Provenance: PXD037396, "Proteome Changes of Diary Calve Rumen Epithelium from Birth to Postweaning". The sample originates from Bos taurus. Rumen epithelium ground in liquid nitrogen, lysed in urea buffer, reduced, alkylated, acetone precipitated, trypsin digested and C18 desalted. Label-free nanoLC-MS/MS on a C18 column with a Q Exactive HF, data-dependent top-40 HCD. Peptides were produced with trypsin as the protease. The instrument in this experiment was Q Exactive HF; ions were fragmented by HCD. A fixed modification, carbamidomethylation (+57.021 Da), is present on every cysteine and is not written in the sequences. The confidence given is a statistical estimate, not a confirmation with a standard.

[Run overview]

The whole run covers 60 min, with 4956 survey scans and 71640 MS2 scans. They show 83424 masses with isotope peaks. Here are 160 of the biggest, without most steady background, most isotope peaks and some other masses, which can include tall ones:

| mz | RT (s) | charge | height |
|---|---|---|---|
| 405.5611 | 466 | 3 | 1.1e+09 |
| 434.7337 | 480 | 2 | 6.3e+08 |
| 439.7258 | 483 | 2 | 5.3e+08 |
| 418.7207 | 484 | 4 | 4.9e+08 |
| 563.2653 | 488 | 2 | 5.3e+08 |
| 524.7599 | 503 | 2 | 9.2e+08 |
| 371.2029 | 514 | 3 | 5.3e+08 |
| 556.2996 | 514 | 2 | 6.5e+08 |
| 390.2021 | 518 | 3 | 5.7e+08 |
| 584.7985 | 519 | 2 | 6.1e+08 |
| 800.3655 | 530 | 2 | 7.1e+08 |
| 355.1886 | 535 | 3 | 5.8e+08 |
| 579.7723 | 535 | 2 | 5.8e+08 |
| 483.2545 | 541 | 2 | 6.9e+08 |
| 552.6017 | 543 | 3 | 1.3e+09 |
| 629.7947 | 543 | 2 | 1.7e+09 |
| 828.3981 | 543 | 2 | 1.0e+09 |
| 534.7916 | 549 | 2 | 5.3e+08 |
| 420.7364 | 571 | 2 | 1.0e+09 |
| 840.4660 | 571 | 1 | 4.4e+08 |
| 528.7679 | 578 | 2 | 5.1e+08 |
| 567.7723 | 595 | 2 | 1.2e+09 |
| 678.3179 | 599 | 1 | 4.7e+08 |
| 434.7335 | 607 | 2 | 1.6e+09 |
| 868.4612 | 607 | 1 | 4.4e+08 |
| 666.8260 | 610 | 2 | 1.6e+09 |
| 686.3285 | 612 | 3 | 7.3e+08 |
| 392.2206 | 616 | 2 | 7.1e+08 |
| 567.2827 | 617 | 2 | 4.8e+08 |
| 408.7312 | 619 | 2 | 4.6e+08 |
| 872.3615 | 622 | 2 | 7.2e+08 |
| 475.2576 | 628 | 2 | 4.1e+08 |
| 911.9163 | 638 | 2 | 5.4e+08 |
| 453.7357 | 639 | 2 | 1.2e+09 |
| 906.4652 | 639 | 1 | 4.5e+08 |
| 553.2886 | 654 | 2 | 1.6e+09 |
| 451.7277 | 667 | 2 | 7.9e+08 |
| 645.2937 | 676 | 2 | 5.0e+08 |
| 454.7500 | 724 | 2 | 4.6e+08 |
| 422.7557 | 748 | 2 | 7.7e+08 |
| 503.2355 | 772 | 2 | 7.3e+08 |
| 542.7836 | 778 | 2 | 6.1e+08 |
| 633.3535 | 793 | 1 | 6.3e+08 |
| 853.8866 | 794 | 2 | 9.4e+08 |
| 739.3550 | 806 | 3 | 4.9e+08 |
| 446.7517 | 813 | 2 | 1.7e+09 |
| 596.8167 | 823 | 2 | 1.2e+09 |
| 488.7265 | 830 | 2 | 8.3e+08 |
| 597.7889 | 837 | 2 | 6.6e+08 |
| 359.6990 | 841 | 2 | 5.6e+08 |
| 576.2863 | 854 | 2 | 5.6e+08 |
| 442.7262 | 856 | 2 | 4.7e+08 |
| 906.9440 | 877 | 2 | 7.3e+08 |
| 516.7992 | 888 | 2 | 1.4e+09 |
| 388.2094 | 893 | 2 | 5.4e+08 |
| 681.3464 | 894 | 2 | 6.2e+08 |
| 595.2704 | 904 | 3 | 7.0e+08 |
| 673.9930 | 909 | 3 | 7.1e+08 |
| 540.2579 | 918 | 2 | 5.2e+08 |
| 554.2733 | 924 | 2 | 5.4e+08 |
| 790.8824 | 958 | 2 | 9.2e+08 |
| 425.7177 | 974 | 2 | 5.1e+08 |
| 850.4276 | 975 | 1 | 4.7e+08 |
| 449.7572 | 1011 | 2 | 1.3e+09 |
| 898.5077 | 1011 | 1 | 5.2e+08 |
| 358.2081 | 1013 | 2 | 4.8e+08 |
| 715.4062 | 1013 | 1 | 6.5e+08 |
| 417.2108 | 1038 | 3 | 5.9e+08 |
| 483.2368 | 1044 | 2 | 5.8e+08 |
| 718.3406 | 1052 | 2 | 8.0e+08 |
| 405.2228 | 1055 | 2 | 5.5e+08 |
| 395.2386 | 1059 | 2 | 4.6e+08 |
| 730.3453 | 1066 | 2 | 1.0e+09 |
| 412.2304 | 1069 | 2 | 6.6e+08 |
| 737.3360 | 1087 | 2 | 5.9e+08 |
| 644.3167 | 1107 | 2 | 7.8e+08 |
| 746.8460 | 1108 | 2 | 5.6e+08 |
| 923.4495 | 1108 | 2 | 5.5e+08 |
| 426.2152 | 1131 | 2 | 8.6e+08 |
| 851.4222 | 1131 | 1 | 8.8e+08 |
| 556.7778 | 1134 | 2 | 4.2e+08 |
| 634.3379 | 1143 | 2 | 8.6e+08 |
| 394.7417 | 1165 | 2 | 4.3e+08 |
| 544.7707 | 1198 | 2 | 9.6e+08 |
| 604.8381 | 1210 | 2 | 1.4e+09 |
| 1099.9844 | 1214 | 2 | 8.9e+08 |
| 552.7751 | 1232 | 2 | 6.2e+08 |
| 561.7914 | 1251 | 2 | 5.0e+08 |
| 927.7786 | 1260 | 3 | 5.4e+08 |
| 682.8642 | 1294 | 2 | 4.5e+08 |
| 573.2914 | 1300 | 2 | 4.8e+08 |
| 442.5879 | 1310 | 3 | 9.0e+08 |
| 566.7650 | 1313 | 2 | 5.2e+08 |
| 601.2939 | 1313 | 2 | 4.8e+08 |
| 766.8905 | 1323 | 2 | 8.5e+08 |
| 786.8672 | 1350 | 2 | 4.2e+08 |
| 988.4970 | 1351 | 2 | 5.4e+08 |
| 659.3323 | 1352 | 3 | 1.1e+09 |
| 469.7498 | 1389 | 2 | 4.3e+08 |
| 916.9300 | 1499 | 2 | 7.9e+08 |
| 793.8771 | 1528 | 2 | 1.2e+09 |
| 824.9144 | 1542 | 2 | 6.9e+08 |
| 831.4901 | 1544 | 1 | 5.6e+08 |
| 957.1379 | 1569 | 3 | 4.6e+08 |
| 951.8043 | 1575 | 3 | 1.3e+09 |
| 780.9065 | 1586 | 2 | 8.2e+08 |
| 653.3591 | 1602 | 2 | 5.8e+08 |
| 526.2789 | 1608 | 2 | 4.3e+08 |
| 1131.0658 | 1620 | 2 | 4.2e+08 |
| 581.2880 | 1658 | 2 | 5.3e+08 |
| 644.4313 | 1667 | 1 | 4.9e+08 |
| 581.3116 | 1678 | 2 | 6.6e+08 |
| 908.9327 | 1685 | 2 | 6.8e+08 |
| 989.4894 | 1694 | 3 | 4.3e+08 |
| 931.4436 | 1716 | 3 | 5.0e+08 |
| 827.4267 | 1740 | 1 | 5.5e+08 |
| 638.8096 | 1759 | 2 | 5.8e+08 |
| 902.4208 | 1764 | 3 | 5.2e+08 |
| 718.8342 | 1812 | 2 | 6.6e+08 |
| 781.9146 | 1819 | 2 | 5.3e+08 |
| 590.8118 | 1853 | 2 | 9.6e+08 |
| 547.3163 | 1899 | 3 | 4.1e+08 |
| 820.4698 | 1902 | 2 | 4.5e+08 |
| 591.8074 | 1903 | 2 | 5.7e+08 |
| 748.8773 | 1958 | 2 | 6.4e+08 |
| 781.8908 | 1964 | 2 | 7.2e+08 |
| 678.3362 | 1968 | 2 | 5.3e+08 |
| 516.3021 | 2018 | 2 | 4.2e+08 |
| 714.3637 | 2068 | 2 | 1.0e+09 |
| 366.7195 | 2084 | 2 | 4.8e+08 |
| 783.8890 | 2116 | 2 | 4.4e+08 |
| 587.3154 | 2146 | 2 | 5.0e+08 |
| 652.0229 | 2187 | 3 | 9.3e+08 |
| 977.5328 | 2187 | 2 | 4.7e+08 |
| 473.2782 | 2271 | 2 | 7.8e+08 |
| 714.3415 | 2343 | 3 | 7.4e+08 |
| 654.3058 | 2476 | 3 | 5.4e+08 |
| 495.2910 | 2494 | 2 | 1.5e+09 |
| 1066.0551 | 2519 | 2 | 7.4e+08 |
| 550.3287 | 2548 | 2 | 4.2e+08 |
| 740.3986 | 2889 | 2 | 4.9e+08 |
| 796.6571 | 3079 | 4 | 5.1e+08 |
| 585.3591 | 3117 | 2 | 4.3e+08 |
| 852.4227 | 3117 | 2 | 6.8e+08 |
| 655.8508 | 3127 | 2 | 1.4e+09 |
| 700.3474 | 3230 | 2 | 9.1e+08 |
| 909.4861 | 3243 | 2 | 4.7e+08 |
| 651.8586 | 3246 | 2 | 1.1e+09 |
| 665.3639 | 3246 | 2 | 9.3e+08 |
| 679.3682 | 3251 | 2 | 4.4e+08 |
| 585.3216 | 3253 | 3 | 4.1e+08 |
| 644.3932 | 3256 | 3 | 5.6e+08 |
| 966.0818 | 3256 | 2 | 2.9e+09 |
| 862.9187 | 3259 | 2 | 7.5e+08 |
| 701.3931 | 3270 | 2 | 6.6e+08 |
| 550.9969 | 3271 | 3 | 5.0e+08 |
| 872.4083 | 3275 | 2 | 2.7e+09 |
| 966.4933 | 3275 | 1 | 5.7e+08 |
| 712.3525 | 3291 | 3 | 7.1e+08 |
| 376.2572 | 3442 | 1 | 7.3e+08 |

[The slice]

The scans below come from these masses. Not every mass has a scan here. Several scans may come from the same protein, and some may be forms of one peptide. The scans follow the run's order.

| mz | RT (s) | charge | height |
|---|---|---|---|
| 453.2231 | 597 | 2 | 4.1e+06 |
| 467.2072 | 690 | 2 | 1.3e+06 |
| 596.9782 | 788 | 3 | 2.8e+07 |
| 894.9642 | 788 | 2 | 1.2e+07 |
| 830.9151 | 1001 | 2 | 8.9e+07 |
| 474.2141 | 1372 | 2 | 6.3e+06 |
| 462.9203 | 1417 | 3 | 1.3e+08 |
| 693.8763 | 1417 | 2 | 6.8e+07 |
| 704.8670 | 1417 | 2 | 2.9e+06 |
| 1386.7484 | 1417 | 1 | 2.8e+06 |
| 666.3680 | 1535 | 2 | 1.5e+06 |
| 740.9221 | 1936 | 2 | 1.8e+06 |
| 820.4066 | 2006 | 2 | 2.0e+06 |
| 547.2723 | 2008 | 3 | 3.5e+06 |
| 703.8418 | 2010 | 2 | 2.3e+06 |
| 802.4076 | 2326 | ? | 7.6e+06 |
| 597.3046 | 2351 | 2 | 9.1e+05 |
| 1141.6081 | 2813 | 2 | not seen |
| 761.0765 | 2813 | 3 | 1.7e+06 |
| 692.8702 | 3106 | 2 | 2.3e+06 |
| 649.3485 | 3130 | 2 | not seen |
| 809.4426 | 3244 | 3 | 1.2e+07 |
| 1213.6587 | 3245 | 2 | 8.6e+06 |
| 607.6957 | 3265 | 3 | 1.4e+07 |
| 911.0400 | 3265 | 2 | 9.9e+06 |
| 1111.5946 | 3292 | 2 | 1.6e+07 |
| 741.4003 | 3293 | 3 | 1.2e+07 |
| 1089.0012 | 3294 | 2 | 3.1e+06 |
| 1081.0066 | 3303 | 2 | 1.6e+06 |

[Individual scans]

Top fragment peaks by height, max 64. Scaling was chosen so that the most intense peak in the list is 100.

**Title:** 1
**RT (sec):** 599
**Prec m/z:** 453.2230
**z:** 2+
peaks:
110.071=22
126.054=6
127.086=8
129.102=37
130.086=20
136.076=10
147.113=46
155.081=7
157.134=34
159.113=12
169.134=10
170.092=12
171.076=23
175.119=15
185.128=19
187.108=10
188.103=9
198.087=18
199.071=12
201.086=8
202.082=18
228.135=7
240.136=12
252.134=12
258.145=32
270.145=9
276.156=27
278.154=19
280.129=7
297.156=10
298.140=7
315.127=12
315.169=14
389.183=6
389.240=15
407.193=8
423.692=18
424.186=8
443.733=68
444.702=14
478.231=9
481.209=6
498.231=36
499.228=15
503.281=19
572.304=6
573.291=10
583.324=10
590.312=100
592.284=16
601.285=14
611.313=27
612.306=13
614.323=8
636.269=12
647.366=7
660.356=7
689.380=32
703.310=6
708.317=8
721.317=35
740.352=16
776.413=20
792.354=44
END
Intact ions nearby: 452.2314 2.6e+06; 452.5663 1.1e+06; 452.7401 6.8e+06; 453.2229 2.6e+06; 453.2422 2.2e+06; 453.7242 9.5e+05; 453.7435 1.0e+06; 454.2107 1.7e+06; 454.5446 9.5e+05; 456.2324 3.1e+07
Best candidate: LAENAEMK 99%
Peak labels:
- 129.10: y(1)-H2O
- 130.09: y(1)-NH3
- 147.11: y(1)
- 157.13: a(2)
- 185.13: b(2)
- 278.15: y(2)
- 315.13: AEN internal
- 389.18: y(3)-H2O
- 407.19: y(3)
- 444.70: parent-NH3^2+
- 478.23: y(4)
- 592.28: y(5)
- 703.31: y(6)-H2O
- 721.32: y(6)
- 792.35: y(7)

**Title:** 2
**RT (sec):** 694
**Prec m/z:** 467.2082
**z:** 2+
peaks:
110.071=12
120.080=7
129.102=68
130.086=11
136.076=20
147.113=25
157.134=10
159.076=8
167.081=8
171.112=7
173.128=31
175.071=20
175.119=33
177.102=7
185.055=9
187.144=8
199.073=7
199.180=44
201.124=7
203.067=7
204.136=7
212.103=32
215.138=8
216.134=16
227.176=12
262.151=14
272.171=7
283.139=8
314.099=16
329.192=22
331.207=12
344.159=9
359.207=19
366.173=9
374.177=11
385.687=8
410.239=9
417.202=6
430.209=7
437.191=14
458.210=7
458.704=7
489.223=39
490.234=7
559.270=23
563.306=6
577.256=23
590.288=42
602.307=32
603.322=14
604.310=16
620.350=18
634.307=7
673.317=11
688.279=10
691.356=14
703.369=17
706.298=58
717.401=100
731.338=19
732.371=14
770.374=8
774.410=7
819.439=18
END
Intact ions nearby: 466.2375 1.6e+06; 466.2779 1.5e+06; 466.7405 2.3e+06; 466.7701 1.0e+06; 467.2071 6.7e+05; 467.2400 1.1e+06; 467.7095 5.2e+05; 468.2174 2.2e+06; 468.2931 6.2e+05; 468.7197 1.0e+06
Best candidate: DSELCGPR 99%
Peak labels:
- 175.07: a(2)
- 175.12: y(1)
- 185.06: b(2)-H2O
- 203.07: b(2)
- 272.17: y(2)
- 314.10: b(3)-H2O
- 329.19: y(3)
- 366.17: y(6)^2+
- 489.22: y(4)
- 602.31: y(5)

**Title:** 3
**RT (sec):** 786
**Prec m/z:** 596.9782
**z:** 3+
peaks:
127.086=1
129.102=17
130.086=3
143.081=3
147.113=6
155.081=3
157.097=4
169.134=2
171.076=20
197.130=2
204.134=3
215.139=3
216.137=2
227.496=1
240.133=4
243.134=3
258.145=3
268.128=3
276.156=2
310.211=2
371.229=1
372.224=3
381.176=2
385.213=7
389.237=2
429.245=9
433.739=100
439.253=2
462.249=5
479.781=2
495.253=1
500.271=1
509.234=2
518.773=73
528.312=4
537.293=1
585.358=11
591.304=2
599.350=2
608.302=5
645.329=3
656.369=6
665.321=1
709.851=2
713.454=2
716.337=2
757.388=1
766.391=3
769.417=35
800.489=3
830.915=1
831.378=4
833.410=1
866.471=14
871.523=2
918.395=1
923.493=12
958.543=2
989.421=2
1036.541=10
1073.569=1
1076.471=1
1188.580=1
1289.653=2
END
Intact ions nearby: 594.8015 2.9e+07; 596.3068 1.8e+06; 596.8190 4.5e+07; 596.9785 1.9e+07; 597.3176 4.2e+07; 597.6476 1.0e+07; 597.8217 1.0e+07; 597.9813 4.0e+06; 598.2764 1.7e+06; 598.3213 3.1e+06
Best candidate: KELETDDSASKPVLEK 99%
Peak labels:
- 129.10: y(1)-H2O
- 130.09: y(1)-NH3
- 147.11: y(1)
- 240.13: b(2)-H2O
- 258.15: b(2)
- 276.16: y(2)
- 371.23: b(3)
- 389.24: y(3)
- 479.78: y(9)^2+
- 500.27: b(4)
- 537.29: y(10)^2+
- 585.36: y(5)
- 591.30: parent-NH3^3+
- 645.33: y(12)^2+
- 709.85: y(13)^2+
- 713.45: y(6)
- 716.34: b(6)
- 757.39: b(14)^2+
- 766.39: y(14)^2+
- 800.49: y(7)
- 830.92: y(15)^2+
- 831.38: b(7)
- 871.52: y(8)
- 918.40: b(8)
- 958.54: y(9)
- 1073.57: y(10)
- 1076.47: b(10)
- 1289.65: y(12)

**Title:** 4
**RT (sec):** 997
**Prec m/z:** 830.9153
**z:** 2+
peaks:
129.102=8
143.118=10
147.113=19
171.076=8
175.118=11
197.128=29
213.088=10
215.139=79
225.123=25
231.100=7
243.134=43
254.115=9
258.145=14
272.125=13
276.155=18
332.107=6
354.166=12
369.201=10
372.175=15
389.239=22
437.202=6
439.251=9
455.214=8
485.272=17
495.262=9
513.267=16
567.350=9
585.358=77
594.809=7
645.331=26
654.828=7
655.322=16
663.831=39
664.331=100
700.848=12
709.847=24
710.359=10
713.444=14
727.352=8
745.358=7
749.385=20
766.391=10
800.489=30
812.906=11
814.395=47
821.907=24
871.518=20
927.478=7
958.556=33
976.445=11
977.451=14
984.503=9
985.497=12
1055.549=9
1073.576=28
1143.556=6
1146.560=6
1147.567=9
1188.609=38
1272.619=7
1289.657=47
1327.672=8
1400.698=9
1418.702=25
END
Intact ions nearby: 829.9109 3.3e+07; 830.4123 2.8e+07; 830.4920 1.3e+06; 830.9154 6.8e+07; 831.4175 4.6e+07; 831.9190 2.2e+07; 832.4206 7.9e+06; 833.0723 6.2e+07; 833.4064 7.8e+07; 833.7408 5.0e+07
Relative to scan 3, the neutral mass is about 128.10 Da lighter. The peaks in common include that scan's y(7), y(8), y(9), y(10), y(12), y(12)^2+, y(13)^2+ and y(14)^2+. Moved by the same mass: scan 3's b(3) to 243.13 (b(2) here), b(4) to 372.18 (b(3) here).
Best candidate: ELETDDSASKPVLEK 99%
Peak labels:
- 129.10: y(1)-H2O
- 147.11: y(1)
- 197.13: PV internal
- 215.14: a(2)
- 225.12: b(2)-H2O
- 243.13: b(2)
- 258.15: y(2)-H2O
- 276.16: y(2)
- 332.11: TDD internal
- 354.17: b(3)-H2O
- 372.18: b(3)
- 389.24: y(3)
- 439.25: PVLE internal
- 455.21: b(4)-H2O
- 567.35: y(5)-H2O
- 585.36: y(5)
- 594.81: y(11)^2+
- 645.33: y(12)^2+
- 700.85: y(13)-H2O^2+
- 709.85: y(13)^2+
- 713.44: y(6)
- 766.39: y(14)^2+
- 800.49: y(7)
- 821.91: parent-H2O^2+
- 871.52: y(8)
- 958.56: y(9)
- 1073.58: y(10)
- 1188.61: y(11)
- 1289.66: y(12)
- 1400.70: y(13)-H2O
- 1418.70: y(13)

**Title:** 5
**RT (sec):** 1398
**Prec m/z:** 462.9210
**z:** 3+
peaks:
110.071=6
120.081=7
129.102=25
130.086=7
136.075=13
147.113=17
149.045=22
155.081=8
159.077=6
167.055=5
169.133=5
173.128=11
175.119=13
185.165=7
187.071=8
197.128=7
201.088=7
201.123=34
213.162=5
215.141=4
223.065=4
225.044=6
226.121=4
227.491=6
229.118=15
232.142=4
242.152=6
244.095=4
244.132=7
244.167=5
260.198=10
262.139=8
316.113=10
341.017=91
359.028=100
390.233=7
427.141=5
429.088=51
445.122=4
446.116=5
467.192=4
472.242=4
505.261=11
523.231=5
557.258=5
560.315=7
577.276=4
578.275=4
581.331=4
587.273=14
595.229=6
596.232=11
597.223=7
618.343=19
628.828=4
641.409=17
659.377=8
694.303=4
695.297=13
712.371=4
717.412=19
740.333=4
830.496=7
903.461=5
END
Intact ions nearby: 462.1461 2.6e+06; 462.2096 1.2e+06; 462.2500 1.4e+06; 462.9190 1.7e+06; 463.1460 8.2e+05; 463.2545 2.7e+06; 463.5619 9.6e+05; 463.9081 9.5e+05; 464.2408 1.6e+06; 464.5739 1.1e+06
Best candidate: IQDAEIVLDKDK 99%
Peak labels:
- 129.10: y(1)-H2O
- 130.09: y(1)-NH3
- 147.11: y(1)
- 242.15: b(2)
- 244.13: y(2)-H2O
- 262.14: y(2)
- 390.23: y(3)
- 505.26: y(4)
- 557.26: b(5)
- 618.34: y(5)
- 717.41: y(6)
- 830.50: y(7)

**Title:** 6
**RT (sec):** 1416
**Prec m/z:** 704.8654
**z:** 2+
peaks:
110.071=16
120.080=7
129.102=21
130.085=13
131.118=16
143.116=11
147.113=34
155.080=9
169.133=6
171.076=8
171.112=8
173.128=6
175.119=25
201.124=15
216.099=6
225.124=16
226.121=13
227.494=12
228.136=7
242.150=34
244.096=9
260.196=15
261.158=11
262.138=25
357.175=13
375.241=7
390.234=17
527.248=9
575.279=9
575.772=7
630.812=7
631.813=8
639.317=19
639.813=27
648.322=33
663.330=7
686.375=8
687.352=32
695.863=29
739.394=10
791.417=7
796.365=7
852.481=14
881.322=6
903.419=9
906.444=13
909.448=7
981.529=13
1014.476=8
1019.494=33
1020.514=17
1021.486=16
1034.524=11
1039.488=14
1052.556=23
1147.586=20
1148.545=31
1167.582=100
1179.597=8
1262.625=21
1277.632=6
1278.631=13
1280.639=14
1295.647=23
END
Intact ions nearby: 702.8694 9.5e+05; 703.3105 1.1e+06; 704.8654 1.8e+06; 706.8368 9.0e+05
Against scan 5, the neutral mass is about 21.98 Da heavier. Recurring here: scan 5's b(2), y(1), y(2) and y(3). Moved by the same mass: scan 5's y(4) to 527.25, y(6) to 739.39, y(7) to 852.48.
Best candidate: IQDAEIVLDKDK with a sodium ion in place of a proton (+21.982 Da); the site is not settled 90%
Peak labels:
- 129.10: y(1)-H2O
- 130.09: y(1)-NH3
- 147.11: y(1)
- 225.12: b(2)-NH3
- 242.15: b(2)
- 262.14: y(2)
- 357.18: b(3)
- 390.23: y(3)
- 527.25: y(4)
- 631.81: b(11)^2+
- 639.32: y(11)-H2O^2+
- 639.81: y(11)-NH3^2+
- 648.32: y(11)^2+
- 695.86: parent-H2O^2+
- 739.39: y(6)
- 852.48: y(7)
- 981.53: y(8)
- 1019.49: b(9)
- 1052.56: y(9)
- 1147.59: b(10)
- 1167.58: y(10)
- 1262.63: b(11)
- 1277.63: y(11)-H2O
- 1278.63: y(11)-NH3
- 1295.65: y(11)

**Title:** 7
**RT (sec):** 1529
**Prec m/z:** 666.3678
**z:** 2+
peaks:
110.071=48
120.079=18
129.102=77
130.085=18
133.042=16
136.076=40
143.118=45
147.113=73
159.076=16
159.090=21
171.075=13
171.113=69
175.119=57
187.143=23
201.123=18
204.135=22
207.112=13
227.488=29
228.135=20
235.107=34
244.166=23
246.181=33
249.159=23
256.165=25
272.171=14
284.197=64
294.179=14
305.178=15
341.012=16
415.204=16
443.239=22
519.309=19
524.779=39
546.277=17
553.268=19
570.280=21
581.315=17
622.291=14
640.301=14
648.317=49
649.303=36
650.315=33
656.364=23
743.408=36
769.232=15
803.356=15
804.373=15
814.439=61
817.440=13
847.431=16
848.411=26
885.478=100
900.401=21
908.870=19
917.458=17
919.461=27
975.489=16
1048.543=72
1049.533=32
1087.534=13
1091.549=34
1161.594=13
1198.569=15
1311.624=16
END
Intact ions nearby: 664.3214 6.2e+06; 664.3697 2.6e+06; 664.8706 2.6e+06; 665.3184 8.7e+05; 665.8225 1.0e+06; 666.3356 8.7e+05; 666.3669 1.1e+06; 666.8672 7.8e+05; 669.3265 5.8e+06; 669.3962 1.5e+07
Best candidate: GLLYAASHSSVVK 99%
Peak labels:
- 110.07: H immonium
- 129.10: y(1)-H2O
- 130.09: y(1)-NH3
- 136.08: Y immonium
- 143.12: a(2)
- 147.11: y(1)
- 159.08: AS internal
- 171.11: b(2)
- 207.11: YA-CO internal
- 235.11: YA internal
- 246.18: y(2)
- 284.20: b(3)
- 443.24: y(9)^2+
- 519.31: y(5)
- 524.78: y(10)^2+
- 581.32: y(11)^2+
- 656.36: y(6)
- 743.41: y(7)
- 814.44: y(8)
- 885.48: y(9)
- 1048.54: y(10)

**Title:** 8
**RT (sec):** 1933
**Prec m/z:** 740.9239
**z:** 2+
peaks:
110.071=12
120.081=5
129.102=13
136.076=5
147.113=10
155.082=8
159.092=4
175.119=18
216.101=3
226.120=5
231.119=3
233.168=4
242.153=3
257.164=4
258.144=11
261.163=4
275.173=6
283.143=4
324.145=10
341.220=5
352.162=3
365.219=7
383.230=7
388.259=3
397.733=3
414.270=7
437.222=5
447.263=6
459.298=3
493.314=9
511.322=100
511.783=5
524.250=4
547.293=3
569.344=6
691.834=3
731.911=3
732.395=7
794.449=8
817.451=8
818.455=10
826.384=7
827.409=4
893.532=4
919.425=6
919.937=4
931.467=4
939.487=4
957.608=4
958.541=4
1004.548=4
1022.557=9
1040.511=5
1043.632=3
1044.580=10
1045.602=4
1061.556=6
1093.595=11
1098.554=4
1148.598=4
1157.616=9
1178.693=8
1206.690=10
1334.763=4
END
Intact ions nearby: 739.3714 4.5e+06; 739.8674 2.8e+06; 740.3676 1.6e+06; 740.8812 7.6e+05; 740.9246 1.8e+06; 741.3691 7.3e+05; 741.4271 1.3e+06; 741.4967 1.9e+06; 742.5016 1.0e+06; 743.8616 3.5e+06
Best candidate: RVAELPGAVEALQK 99%
Peak labels:
- 129.10: y(1)-H2O
- 147.11: y(1)
- 226.12: PGA internal
- 257.16: y(2)-H2O
- 258.14: y(2)-NH3
- 275.17: y(2)
- 388.26: y(3)
- 397.73: b(8)^2+
- 447.26: b(9)^2+
- 459.30: y(4)
- 511.78: b(10)^2+
- 547.29: b(11)^2+
- 569.34: b(5)
- 731.91: parent-H2O^2+
- 794.45: b(8)
- 893.53: b(9)
- 1004.55: b(10)-H2O
- 1022.56: b(10)
- 1093.60: b(11)
- 1178.69: a(12)
- 1206.69: b(12)
- 1334.76: b(13)

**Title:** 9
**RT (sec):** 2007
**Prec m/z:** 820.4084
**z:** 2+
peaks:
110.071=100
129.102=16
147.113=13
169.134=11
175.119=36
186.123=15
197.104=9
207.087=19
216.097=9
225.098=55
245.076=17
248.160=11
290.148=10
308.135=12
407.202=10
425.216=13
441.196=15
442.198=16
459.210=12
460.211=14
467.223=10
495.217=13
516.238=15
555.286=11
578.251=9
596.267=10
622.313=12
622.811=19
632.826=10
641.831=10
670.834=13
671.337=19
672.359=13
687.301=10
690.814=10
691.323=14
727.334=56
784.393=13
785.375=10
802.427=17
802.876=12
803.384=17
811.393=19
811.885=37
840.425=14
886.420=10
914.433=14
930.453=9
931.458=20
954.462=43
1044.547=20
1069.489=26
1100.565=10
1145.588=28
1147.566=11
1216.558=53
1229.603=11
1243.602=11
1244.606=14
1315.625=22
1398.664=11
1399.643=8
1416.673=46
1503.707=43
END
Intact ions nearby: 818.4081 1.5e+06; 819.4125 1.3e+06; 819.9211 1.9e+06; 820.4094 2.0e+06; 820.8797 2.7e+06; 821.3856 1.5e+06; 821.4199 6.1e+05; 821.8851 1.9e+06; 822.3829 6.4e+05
Best candidate: EDLHTLFSNHGEIK 99%
Peak labels:
- 110.07: H immonium
- 129.10: y(1)-H2O
- 147.11: y(1)
- 245.08: b(2)
- 467.22: a(4)
- 495.22: b(4)
- 578.25: b(5)-H2O
- 596.27: b(5)
- 632.83: y(11)-H2O^2+
- 641.83: y(11)^2+
- 690.81: b(12)^2+
- 784.39: y(7)
- 811.39: parent-H2O^2+
- 811.89: parent-NH3^2+
- 914.43: y(8)-NH3
- 931.46: y(8)
- 1044.55: y(9)
- 1145.59: y(10)

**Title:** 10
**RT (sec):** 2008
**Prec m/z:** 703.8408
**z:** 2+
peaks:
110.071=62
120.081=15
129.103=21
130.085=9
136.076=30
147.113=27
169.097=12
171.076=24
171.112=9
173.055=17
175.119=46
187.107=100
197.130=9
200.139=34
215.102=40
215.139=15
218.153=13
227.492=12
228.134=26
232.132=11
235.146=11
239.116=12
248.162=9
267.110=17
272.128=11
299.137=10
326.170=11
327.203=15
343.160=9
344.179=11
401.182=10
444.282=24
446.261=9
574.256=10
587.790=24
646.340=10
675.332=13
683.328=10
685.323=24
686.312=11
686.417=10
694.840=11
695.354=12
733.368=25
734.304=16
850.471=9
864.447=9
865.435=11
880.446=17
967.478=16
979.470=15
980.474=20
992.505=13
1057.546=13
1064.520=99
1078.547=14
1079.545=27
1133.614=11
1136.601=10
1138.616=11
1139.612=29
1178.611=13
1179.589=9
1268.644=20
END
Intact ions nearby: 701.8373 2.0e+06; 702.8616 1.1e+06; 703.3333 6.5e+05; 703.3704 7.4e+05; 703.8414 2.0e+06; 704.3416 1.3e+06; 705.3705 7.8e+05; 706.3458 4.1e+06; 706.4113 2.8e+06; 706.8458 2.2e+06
Best candidate: DVQPSFSAEDIAK 99%
Peak labels:
- 120.08: F immonium
- 129.10: y(1)-H2O
- 130.09: y(1)-NH3
- 147.11: y(1)
- 187.11: a(2)
- 200.14: y(2)-H2O
- 215.10: b(2)
- 218.15: y(2)
- 343.16: b(3)
- 446.26: y(4)
- 587.79: y(11)-H2O^2+
- 646.34: y(6)
- 694.84: parent-H2O^2+
- 733.37: y(7)
- 880.45: y(8)
- 967.48: y(9)
- 1064.52: y(10)

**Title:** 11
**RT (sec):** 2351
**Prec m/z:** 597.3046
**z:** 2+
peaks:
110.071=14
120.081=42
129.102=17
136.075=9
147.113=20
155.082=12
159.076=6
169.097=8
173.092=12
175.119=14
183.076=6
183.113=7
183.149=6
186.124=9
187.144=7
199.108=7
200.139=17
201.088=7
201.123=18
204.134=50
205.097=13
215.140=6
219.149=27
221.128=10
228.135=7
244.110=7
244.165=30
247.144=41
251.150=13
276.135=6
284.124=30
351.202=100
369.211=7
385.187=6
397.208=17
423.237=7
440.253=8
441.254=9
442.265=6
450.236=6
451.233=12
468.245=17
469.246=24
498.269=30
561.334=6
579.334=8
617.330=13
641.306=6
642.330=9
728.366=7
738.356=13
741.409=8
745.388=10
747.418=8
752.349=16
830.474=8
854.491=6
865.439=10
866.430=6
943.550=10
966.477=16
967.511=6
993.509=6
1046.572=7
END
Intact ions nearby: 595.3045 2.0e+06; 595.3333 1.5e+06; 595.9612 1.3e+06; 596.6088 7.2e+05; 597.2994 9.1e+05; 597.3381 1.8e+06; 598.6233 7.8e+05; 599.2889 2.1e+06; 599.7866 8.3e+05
Best candidate: RNGIFSADAGGK isolated at M+1 50%; or NLTLFQAACR 10%
More than one sequence is compatible with the scan.
Peak labels (first sequence):
- 120.08: F immonium
- 129.10: y(1)-H2O
- 147.11: y(1)
- 186.12: y(2)-H2O
- 204.13: y(2)
- 441.25: b(4)
- 752.35: y(8)
- 865.44: y(9)

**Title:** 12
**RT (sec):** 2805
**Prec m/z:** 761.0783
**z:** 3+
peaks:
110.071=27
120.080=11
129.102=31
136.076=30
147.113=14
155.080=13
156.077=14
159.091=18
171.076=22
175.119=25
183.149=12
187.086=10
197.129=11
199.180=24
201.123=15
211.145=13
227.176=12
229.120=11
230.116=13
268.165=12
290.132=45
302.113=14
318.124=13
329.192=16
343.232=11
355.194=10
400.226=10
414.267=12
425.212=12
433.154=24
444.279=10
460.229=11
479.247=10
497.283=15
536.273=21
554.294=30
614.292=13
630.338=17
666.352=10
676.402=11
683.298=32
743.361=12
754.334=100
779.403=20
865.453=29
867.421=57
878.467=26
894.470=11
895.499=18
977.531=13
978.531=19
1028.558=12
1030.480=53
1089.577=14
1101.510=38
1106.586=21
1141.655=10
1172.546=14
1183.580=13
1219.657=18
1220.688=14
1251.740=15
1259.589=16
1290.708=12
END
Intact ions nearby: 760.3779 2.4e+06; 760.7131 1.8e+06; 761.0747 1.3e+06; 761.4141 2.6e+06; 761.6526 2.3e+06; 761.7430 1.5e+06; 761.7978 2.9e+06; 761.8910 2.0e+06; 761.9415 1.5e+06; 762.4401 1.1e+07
Best candidate: IIKPVLTQESAAYIAEEYSR 99%
Peak labels:
- 136.08: Y immonium
- 175.12: y(1)
- 199.18: a(2)
- 227.18: b(2)
- 425.21: y(3)
- 683.30: y(5)
- 754.33: y(6)
- 867.42: y(7)
- 1030.48: y(8)
- 1101.51: y(9)
- 1172.55: y(10)
- 1251.74: b(12)
- 1259.59: y(11)

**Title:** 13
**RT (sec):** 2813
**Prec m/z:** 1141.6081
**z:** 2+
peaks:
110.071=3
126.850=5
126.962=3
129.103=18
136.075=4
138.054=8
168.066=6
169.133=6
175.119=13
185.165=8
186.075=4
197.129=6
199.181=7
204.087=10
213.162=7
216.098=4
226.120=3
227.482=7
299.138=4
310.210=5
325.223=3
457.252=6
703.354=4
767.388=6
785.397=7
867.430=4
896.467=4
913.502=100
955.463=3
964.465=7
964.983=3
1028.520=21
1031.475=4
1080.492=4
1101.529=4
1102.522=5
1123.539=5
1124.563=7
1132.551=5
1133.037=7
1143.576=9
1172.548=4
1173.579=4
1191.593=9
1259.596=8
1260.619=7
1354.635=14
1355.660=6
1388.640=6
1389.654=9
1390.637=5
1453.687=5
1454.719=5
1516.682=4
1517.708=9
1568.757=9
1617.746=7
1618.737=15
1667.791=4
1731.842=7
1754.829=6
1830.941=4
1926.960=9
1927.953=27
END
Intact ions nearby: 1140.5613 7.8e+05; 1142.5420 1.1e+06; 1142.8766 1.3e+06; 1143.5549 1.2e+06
Compared with scan 12, this peptide measures about 0.99 Da heavier. The peaks in common include scan 12's y(1), y(7), y(9), y(10) and y(11).
Best candidate: IIKPVLTQ[+0.9840]ESAAYIAEEYSR 65%; or IIKPVLTQESAAYIAEEYSR isolated at M+1 25%
Deamidation and a 13C precursor both add about 1 Da.
Peak labels (first sequence):
- 136.08: Y immonium
- 175.12: y(1)
- 199.18: a(2)
- 325.22: KPV internal
- 867.43: y(7)
- 955.46: y(17)-H2O^2+
- 964.47: y(17)^2+
- 1028.52: y(18)^2+
- 1101.53: y(9)
- 1172.55: y(10)
- 1259.60: y(11)
- 1388.64: y(12)
- 1389.65: y(12) 13C
- 1517.71: y(13)
- 1618.74: y(14)
- 1731.84: y(15)
- 1927.95: y(17)

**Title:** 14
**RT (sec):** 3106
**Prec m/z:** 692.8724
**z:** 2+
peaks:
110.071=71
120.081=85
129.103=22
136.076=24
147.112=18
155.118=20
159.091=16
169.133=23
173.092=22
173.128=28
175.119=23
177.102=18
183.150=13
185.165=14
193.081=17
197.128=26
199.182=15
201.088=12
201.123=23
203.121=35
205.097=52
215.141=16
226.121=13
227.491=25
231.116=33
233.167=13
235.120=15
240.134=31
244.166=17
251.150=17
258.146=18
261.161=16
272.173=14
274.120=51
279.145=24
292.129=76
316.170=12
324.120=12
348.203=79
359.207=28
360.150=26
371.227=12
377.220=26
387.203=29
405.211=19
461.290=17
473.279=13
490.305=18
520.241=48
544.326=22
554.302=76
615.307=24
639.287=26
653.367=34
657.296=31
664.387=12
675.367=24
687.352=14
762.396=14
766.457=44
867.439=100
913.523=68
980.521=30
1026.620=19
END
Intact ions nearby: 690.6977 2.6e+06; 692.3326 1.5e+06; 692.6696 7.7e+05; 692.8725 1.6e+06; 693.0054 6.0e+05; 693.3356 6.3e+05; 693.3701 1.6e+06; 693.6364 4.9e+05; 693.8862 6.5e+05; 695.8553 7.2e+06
Best candidate: FGSLLPIHPVMSS 99%
Peak labels:
- 110.07: H immonium
- 120.08: F immonium
- 177.10: a(2)
- 193.08: y(2)
- 205.10: b(2)
- 240.13: GSL-H2O internal
- 258.15: GSL internal
- 274.12: b(3)-H2O
- 292.13: b(3)
- 324.12: y(3)
- 348.20: PIH internal
- 371.23: GSLL internal
- 377.22: a(4)
- 387.20: b(4)-H2O
- 405.21: b(4)
- 520.24: y(5)
- 639.29: y(6)-H2O
- 657.30: y(6)
- 675.37: PIHPVM internal
- 867.44: y(8)
- 980.52: y(9)

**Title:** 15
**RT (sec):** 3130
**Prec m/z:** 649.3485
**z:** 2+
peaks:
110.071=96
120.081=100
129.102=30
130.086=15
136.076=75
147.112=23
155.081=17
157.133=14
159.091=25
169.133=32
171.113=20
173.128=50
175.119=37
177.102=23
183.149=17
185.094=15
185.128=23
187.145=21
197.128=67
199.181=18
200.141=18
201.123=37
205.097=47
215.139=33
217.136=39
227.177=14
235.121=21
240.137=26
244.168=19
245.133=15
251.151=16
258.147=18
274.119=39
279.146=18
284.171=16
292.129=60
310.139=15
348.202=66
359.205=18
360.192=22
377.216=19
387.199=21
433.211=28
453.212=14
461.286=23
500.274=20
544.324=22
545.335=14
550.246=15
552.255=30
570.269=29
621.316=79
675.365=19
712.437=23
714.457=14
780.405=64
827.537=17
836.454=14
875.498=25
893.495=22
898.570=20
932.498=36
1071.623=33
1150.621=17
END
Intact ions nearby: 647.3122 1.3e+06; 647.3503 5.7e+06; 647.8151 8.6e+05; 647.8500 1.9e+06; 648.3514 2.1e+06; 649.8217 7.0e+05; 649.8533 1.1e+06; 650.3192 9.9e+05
Against scan 14, the neutral mass is about 87.05 Da lighter. Recurring here: scan 14's b(2) and b(3). Moved by the same mass: scan 14's y(8) to 780.41 (y(7) here).
Best candidate: FGSLLPIHPVMS 99%
Peak labels:
- 110.07: H immonium
- 120.08: F immonium
- 177.10: a(2)
- 205.10: b(2)
- 258.15: GSL internal
- 274.12: b(3)-H2O
- 292.13: b(3)
- 348.20: PIH internal
- 387.20: b(4)-H2O
- 433.21: y(4)
- 461.29: LPIH internal
- 544.32: PIHPV internal
- 552.26: y(5)-H2O
- 570.27: y(5)
- 675.37: PIHPVM internal
- 780.41: y(7)
- 893.50: y(8)
- 1150.62: y(11)

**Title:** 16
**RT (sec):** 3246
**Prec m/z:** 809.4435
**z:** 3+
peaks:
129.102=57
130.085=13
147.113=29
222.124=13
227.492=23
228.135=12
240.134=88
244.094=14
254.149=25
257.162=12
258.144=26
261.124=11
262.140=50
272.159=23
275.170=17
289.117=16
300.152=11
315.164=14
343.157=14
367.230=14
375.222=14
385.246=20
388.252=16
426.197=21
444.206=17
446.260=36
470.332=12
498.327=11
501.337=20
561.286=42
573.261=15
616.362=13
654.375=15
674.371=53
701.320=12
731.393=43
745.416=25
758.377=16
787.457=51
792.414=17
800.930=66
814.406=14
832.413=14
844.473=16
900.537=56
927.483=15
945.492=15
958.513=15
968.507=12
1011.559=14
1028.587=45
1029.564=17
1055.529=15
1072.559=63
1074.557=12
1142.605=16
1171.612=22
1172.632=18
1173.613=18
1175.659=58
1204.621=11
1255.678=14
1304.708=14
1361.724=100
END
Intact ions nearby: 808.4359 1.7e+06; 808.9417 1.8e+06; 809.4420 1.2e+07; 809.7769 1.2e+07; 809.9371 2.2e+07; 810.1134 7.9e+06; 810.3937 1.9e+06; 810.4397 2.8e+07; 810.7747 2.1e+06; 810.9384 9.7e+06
Best candidate: IGTIISSLNENLVNNLN[+0.9840]DILQK 99%
Peak labels:
- 129.10: y(1)-H2O
- 130.09: y(1)-NH3
- 147.11: y(1)
- 254.15: b(3)-H2O
- 257.16: y(2)-H2O
- 258.14: y(2)-NH3
- 272.16: b(3)
- 275.17: y(2)
- 315.16: SLN internal
- 343.16: NLN[+0.9840] internal
- 367.23: b(4)-H2O
- 385.25: b(4)
- 388.25: y(3)
- 444.21: SLNE internal
- 470.33: a(5)
- 498.33: b(5)
- 501.34: y(4)
- 616.36: y(5)
- 654.38: b(7)-H2O
- 731.39: y(6)
- 844.47: y(7)
- 958.51: y(8)
- 1055.53: y(9)-NH3
- 1072.56: y(9)
- 1142.61: b(11)
- 1171.61: y(10)
- 1255.68: b(12)

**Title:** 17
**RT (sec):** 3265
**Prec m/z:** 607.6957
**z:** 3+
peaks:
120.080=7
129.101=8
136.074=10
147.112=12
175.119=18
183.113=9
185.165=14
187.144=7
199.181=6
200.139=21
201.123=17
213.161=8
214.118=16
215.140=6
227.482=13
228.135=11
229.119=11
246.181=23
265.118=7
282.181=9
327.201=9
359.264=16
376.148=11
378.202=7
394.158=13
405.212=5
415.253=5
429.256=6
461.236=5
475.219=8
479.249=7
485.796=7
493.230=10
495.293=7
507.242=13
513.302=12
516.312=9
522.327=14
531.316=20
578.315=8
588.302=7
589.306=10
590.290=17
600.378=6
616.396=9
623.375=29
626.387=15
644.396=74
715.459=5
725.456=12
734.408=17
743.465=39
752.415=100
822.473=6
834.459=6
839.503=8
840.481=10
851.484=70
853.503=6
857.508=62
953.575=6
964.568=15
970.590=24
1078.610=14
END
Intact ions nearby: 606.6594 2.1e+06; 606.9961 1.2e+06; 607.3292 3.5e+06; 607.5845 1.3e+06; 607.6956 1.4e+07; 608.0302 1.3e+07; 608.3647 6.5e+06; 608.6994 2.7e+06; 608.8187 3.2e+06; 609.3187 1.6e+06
Best candidate: KTVTTLVNLVETYIVK 99%
Peak labels:
- 129.10: y(1)-H2O
- 136.07: Y immonium
- 147.11: y(1)
- 183.11: TV-H2O internal
- 185.17: LV-CO internal
- 187.14: TL-CO internal
- 200.14: NL-CO internal
- 201.12: TV internal
- 213.16: LV internal
- 214.12: VN internal
- 215.14: TL internal
- 228.14: NL internal
- 229.12: VE internal
- 246.18: y(2)
- 265.12: TY internal
- 327.20: LVN internal
- 359.26: y(3)
- 376.15: ETY-H2O internal
- 378.20: TYI internal
- 394.16: ETY internal
- 415.25: VTTL internal
- 429.26: b(8)^2+
- 485.80: b(9)^2+
- 493.23: VETY internal
- 507.24: ETYI internal
- 513.30: b(5)-H2O
- 522.33: y(4)
- 531.32: b(5)
- 616.40: a(6)
- 623.38: y(5)
- 626.39: b(6)-H2O
- 644.40: b(6)
- 725.46: b(7)-H2O
- 734.41: y(6)-H2O
- 743.47: b(7)
- 752.42: y(6)
- 834.46: y(7)-NH3
- 839.50: b(8)-H2O
- 840.48: b(8)-NH3
- 851.48: y(7)
- 857.51: b(8)
- 964.57: y(8)
- 970.59: b(9)
- 1078.61: y(9)

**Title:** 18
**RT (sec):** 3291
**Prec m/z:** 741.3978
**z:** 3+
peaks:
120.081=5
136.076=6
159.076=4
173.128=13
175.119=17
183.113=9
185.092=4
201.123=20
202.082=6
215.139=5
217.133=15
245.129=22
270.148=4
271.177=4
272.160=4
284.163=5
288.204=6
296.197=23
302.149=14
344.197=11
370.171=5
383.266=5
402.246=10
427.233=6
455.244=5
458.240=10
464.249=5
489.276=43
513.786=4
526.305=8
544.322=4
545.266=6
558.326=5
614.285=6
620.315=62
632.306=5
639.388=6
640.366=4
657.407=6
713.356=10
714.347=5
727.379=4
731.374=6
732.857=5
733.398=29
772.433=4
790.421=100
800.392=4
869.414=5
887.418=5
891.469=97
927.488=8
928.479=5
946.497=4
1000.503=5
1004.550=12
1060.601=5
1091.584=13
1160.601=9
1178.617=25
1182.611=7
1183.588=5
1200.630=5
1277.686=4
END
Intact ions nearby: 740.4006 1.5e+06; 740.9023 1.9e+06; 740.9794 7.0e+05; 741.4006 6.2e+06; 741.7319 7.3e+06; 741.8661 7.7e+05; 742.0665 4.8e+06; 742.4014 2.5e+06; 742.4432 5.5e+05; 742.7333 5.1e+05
Best candidate: ISLPFVNSSVSSLTGLMSNIR 99%
Peak labels:
- 120.08: F immonium
- 159.08: TG internal
- 173.13: a(2)
- 175.12: y(1)
- 183.11: b(2)-H2O
- 201.12: b(2)
- 202.08: NS internal
- 215.14: LT internal
- 217.13: PF-CO internal
- 245.13: PF internal
- 271.18: y(2)-NH3
- 272.16: LTG internal
- 288.20: y(2)
- 296.20: b(3)-H2O
- 302.15: y(5)-NH3^2+
- 344.20: PFV internal
- 402.25: y(3)
- 458.24: PFVN internal
- 489.28: y(4)
- 558.33: b(5)
- 620.32: y(5)
- 632.31: PFVNSS internal
- 639.39: b(6)-H2O
- 733.40: y(6)
- 790.42: y(7)
- 891.47: y(8)
- 927.49: b(9)-H2O
- 928.48: b(9)-NH3
- 1004.55: y(9)
- 1091.58: y(10)
- 1160.60: y(11)-H2O
- 1178.62: y(11)
- 1200.63: b(12)-H2O
- 1277.69: y(12)

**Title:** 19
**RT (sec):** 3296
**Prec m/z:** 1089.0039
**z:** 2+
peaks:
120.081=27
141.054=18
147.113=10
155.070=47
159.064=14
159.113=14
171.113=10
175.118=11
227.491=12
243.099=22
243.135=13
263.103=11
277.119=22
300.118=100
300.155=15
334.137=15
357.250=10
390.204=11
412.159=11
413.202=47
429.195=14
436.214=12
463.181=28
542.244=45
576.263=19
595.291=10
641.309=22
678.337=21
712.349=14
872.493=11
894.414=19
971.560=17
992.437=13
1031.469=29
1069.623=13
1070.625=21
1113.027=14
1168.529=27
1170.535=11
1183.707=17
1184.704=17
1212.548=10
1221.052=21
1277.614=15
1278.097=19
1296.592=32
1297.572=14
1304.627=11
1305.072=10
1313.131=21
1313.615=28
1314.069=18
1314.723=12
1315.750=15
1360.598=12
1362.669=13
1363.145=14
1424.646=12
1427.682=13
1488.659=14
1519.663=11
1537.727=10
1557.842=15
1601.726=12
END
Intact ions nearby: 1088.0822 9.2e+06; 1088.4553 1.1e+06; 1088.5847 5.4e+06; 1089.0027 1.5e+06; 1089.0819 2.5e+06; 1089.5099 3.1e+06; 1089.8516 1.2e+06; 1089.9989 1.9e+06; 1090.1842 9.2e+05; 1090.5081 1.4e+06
Best candidate: ADFELLQDFTCLEMM[+15.9949]AVK 45%; or ADFELLQDFTCLEM[+15.9949]MAVK 45%
Same sequence; the site is what is uncertain.
Peak labels (first sequence):
- 120.08: F immonium
- 147.11: y(1)
- 334.14: b(3)
- 463.18: b(4)
- 576.26: b(5)
- 595.29: y(5)
- 1296.59: y(11)-CH4SO
- 1360.60: y(11)
- 1424.65: y(12)-CH4SO
- 1488.66: y(12)
- 1537.73: y(13)-CH4SO
- 1601.73: y(13)

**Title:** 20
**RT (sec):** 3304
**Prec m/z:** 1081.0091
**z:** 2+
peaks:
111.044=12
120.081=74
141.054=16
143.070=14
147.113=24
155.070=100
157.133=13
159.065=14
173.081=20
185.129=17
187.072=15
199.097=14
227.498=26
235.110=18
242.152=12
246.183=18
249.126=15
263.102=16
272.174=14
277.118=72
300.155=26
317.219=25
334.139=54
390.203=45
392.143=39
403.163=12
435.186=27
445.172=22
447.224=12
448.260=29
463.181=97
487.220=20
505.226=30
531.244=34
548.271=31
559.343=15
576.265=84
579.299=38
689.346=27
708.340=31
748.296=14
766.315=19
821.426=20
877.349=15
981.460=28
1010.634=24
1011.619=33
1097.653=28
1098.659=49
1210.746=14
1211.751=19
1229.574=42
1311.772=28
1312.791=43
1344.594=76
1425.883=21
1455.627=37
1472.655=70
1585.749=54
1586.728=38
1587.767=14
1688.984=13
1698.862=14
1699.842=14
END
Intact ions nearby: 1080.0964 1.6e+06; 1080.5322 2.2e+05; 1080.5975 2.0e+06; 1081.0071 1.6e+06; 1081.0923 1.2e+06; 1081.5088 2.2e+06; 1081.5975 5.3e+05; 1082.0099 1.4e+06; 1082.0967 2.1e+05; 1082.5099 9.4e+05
Best candidate: ADFELLQDFTCLEMMAVK 99%
Peak labels:
- 120.08: F immonium
- 147.11: y(1)
- 187.07: b(2)
- 242.15: LQ internal
- 246.18: y(2)
- 249.13: FT internal
- 263.10: DF internal
- 277.12: FE internal
- 317.22: y(3)
- 334.14: b(3)
- 390.20: FEL internal
- 392.14: DFE internal
- 403.16: CLE internal
- 435.19: a(4)
- 445.17: b(4)-H2O
- 448.26: y(4)
- 463.18: b(4)
- 505.23: DFEL internal
- 548.27: a(5)
- 576.27: b(5)
- 579.30: y(5)
- 689.35: b(6)
- 708.34: y(6)
- 821.43: y(7)
- 981.46: y(8)
- 1229.57: y(10)
- 1344.59: y(11)
- 1455.63: y(12)-NH3
- 1472.66: y(12)
- 1585.75: y(13)

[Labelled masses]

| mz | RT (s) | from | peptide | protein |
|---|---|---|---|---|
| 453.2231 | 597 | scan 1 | LAENAEMK | SSB |
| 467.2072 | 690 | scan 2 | DSELCGPR | Protein HP-25 homolog 1 (Q2KIX7) |
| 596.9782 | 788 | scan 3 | KELETDDSASKPVLEK | BSP30C |
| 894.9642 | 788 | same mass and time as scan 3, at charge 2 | KELETDDSASKPVLEK | BSP30C |
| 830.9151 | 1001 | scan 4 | ELETDDSASKPVLEK | BSP30C |
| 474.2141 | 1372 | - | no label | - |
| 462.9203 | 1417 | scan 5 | IQDAEIVLDKDK | BSP30C |
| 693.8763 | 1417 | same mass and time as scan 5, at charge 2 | IQDAEIVLDKDK | BSP30C |
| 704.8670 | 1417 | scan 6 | IQDAEIVLDKDK with a sodium ion in place of a proton (+21.982 Da) (unlocalised) | BSP30C |
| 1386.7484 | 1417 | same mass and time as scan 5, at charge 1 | IQDAEIVLDKDK | BSP30C |
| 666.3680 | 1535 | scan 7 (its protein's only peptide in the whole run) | GLLYAASHSSVVK | SEMA4B (rests on one peptide) |
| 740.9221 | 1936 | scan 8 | RVAELPGAVEALQK | CKAP4 |
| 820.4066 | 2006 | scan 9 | EDLHTLFSNHGEIK | SSB |
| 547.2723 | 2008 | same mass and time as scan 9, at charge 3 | EDLHTLFSNHGEIK | SSB |
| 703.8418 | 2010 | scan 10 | DVQPSFSAEDIAK | MCM3 |
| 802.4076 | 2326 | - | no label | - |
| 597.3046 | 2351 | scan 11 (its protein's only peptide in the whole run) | RNGIFSADAGGK isolated at M+1 (only a guess) | ARL6IP6, if the peptide is right (rests on one peptide) |
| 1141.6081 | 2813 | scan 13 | IIKPVLTQ[+0.9840]ESAAYIAEEYSR (uncertain) | MCM3 |
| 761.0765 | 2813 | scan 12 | IIKPVLTQESAAYIAEEYSR | MCM3 |
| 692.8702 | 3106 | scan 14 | FGSLLPIHPVMSS | PTPA |
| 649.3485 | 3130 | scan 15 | FGSLLPIHPVMS | PTPA |
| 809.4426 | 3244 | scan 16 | IGTIISSLNENLVNNLN[+0.9840]DILQK | BSP30C |
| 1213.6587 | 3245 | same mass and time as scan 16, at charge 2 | IGTIISSLNENLVNNLN[+0.9840]DILQK | BSP30C |
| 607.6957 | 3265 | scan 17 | KTVTTLVNLVETYIVK | BSP30C |
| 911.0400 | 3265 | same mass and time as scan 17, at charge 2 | KTVTTLVNLVETYIVK | BSP30C |
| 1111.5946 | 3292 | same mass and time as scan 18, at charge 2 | ISLPFVNSSVSSLTGLMSNIR | BSP30C |
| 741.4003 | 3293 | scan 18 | ISLPFVNSSVSSLTGLMSNIR | BSP30C |
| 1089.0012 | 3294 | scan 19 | ADFELLQDFTCLEMM[+15.9949]AVK (site uncertain) | BSP30C |
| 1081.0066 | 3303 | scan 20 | ADFELLQDFTCLEMMAVK | BSP30C |

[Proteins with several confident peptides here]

- Scans 1 and 9: 2 peptides of Lupus La protein homolog (SSB, P10881). These scans cover residues 217-224 and 247-260 of its 404 residues.
- Scans 3, 4, 5, 6, 16, 17, 18, 19 and 20: 7 peptides of BPI fold containing family A, member 2C (BSP30C, Q0PH99). These scans cover residues 36-51, 54-71, 78-89, 180-216 and 223-244 of its 251 residues.
- Scans 10, 12 and 13: 2 peptides of DNA replication licensing factor MCM3 (MCM3, A4FUD9). These scans cover residues 271-283 and 577-596 of its 808 residues.
- Scans 14 and 15: 2 peptides of Serine/threonine-protein phosphatase 2A activator (PTPA, Q2KJ44). These scans cover residues 311-323 of its 324 residues.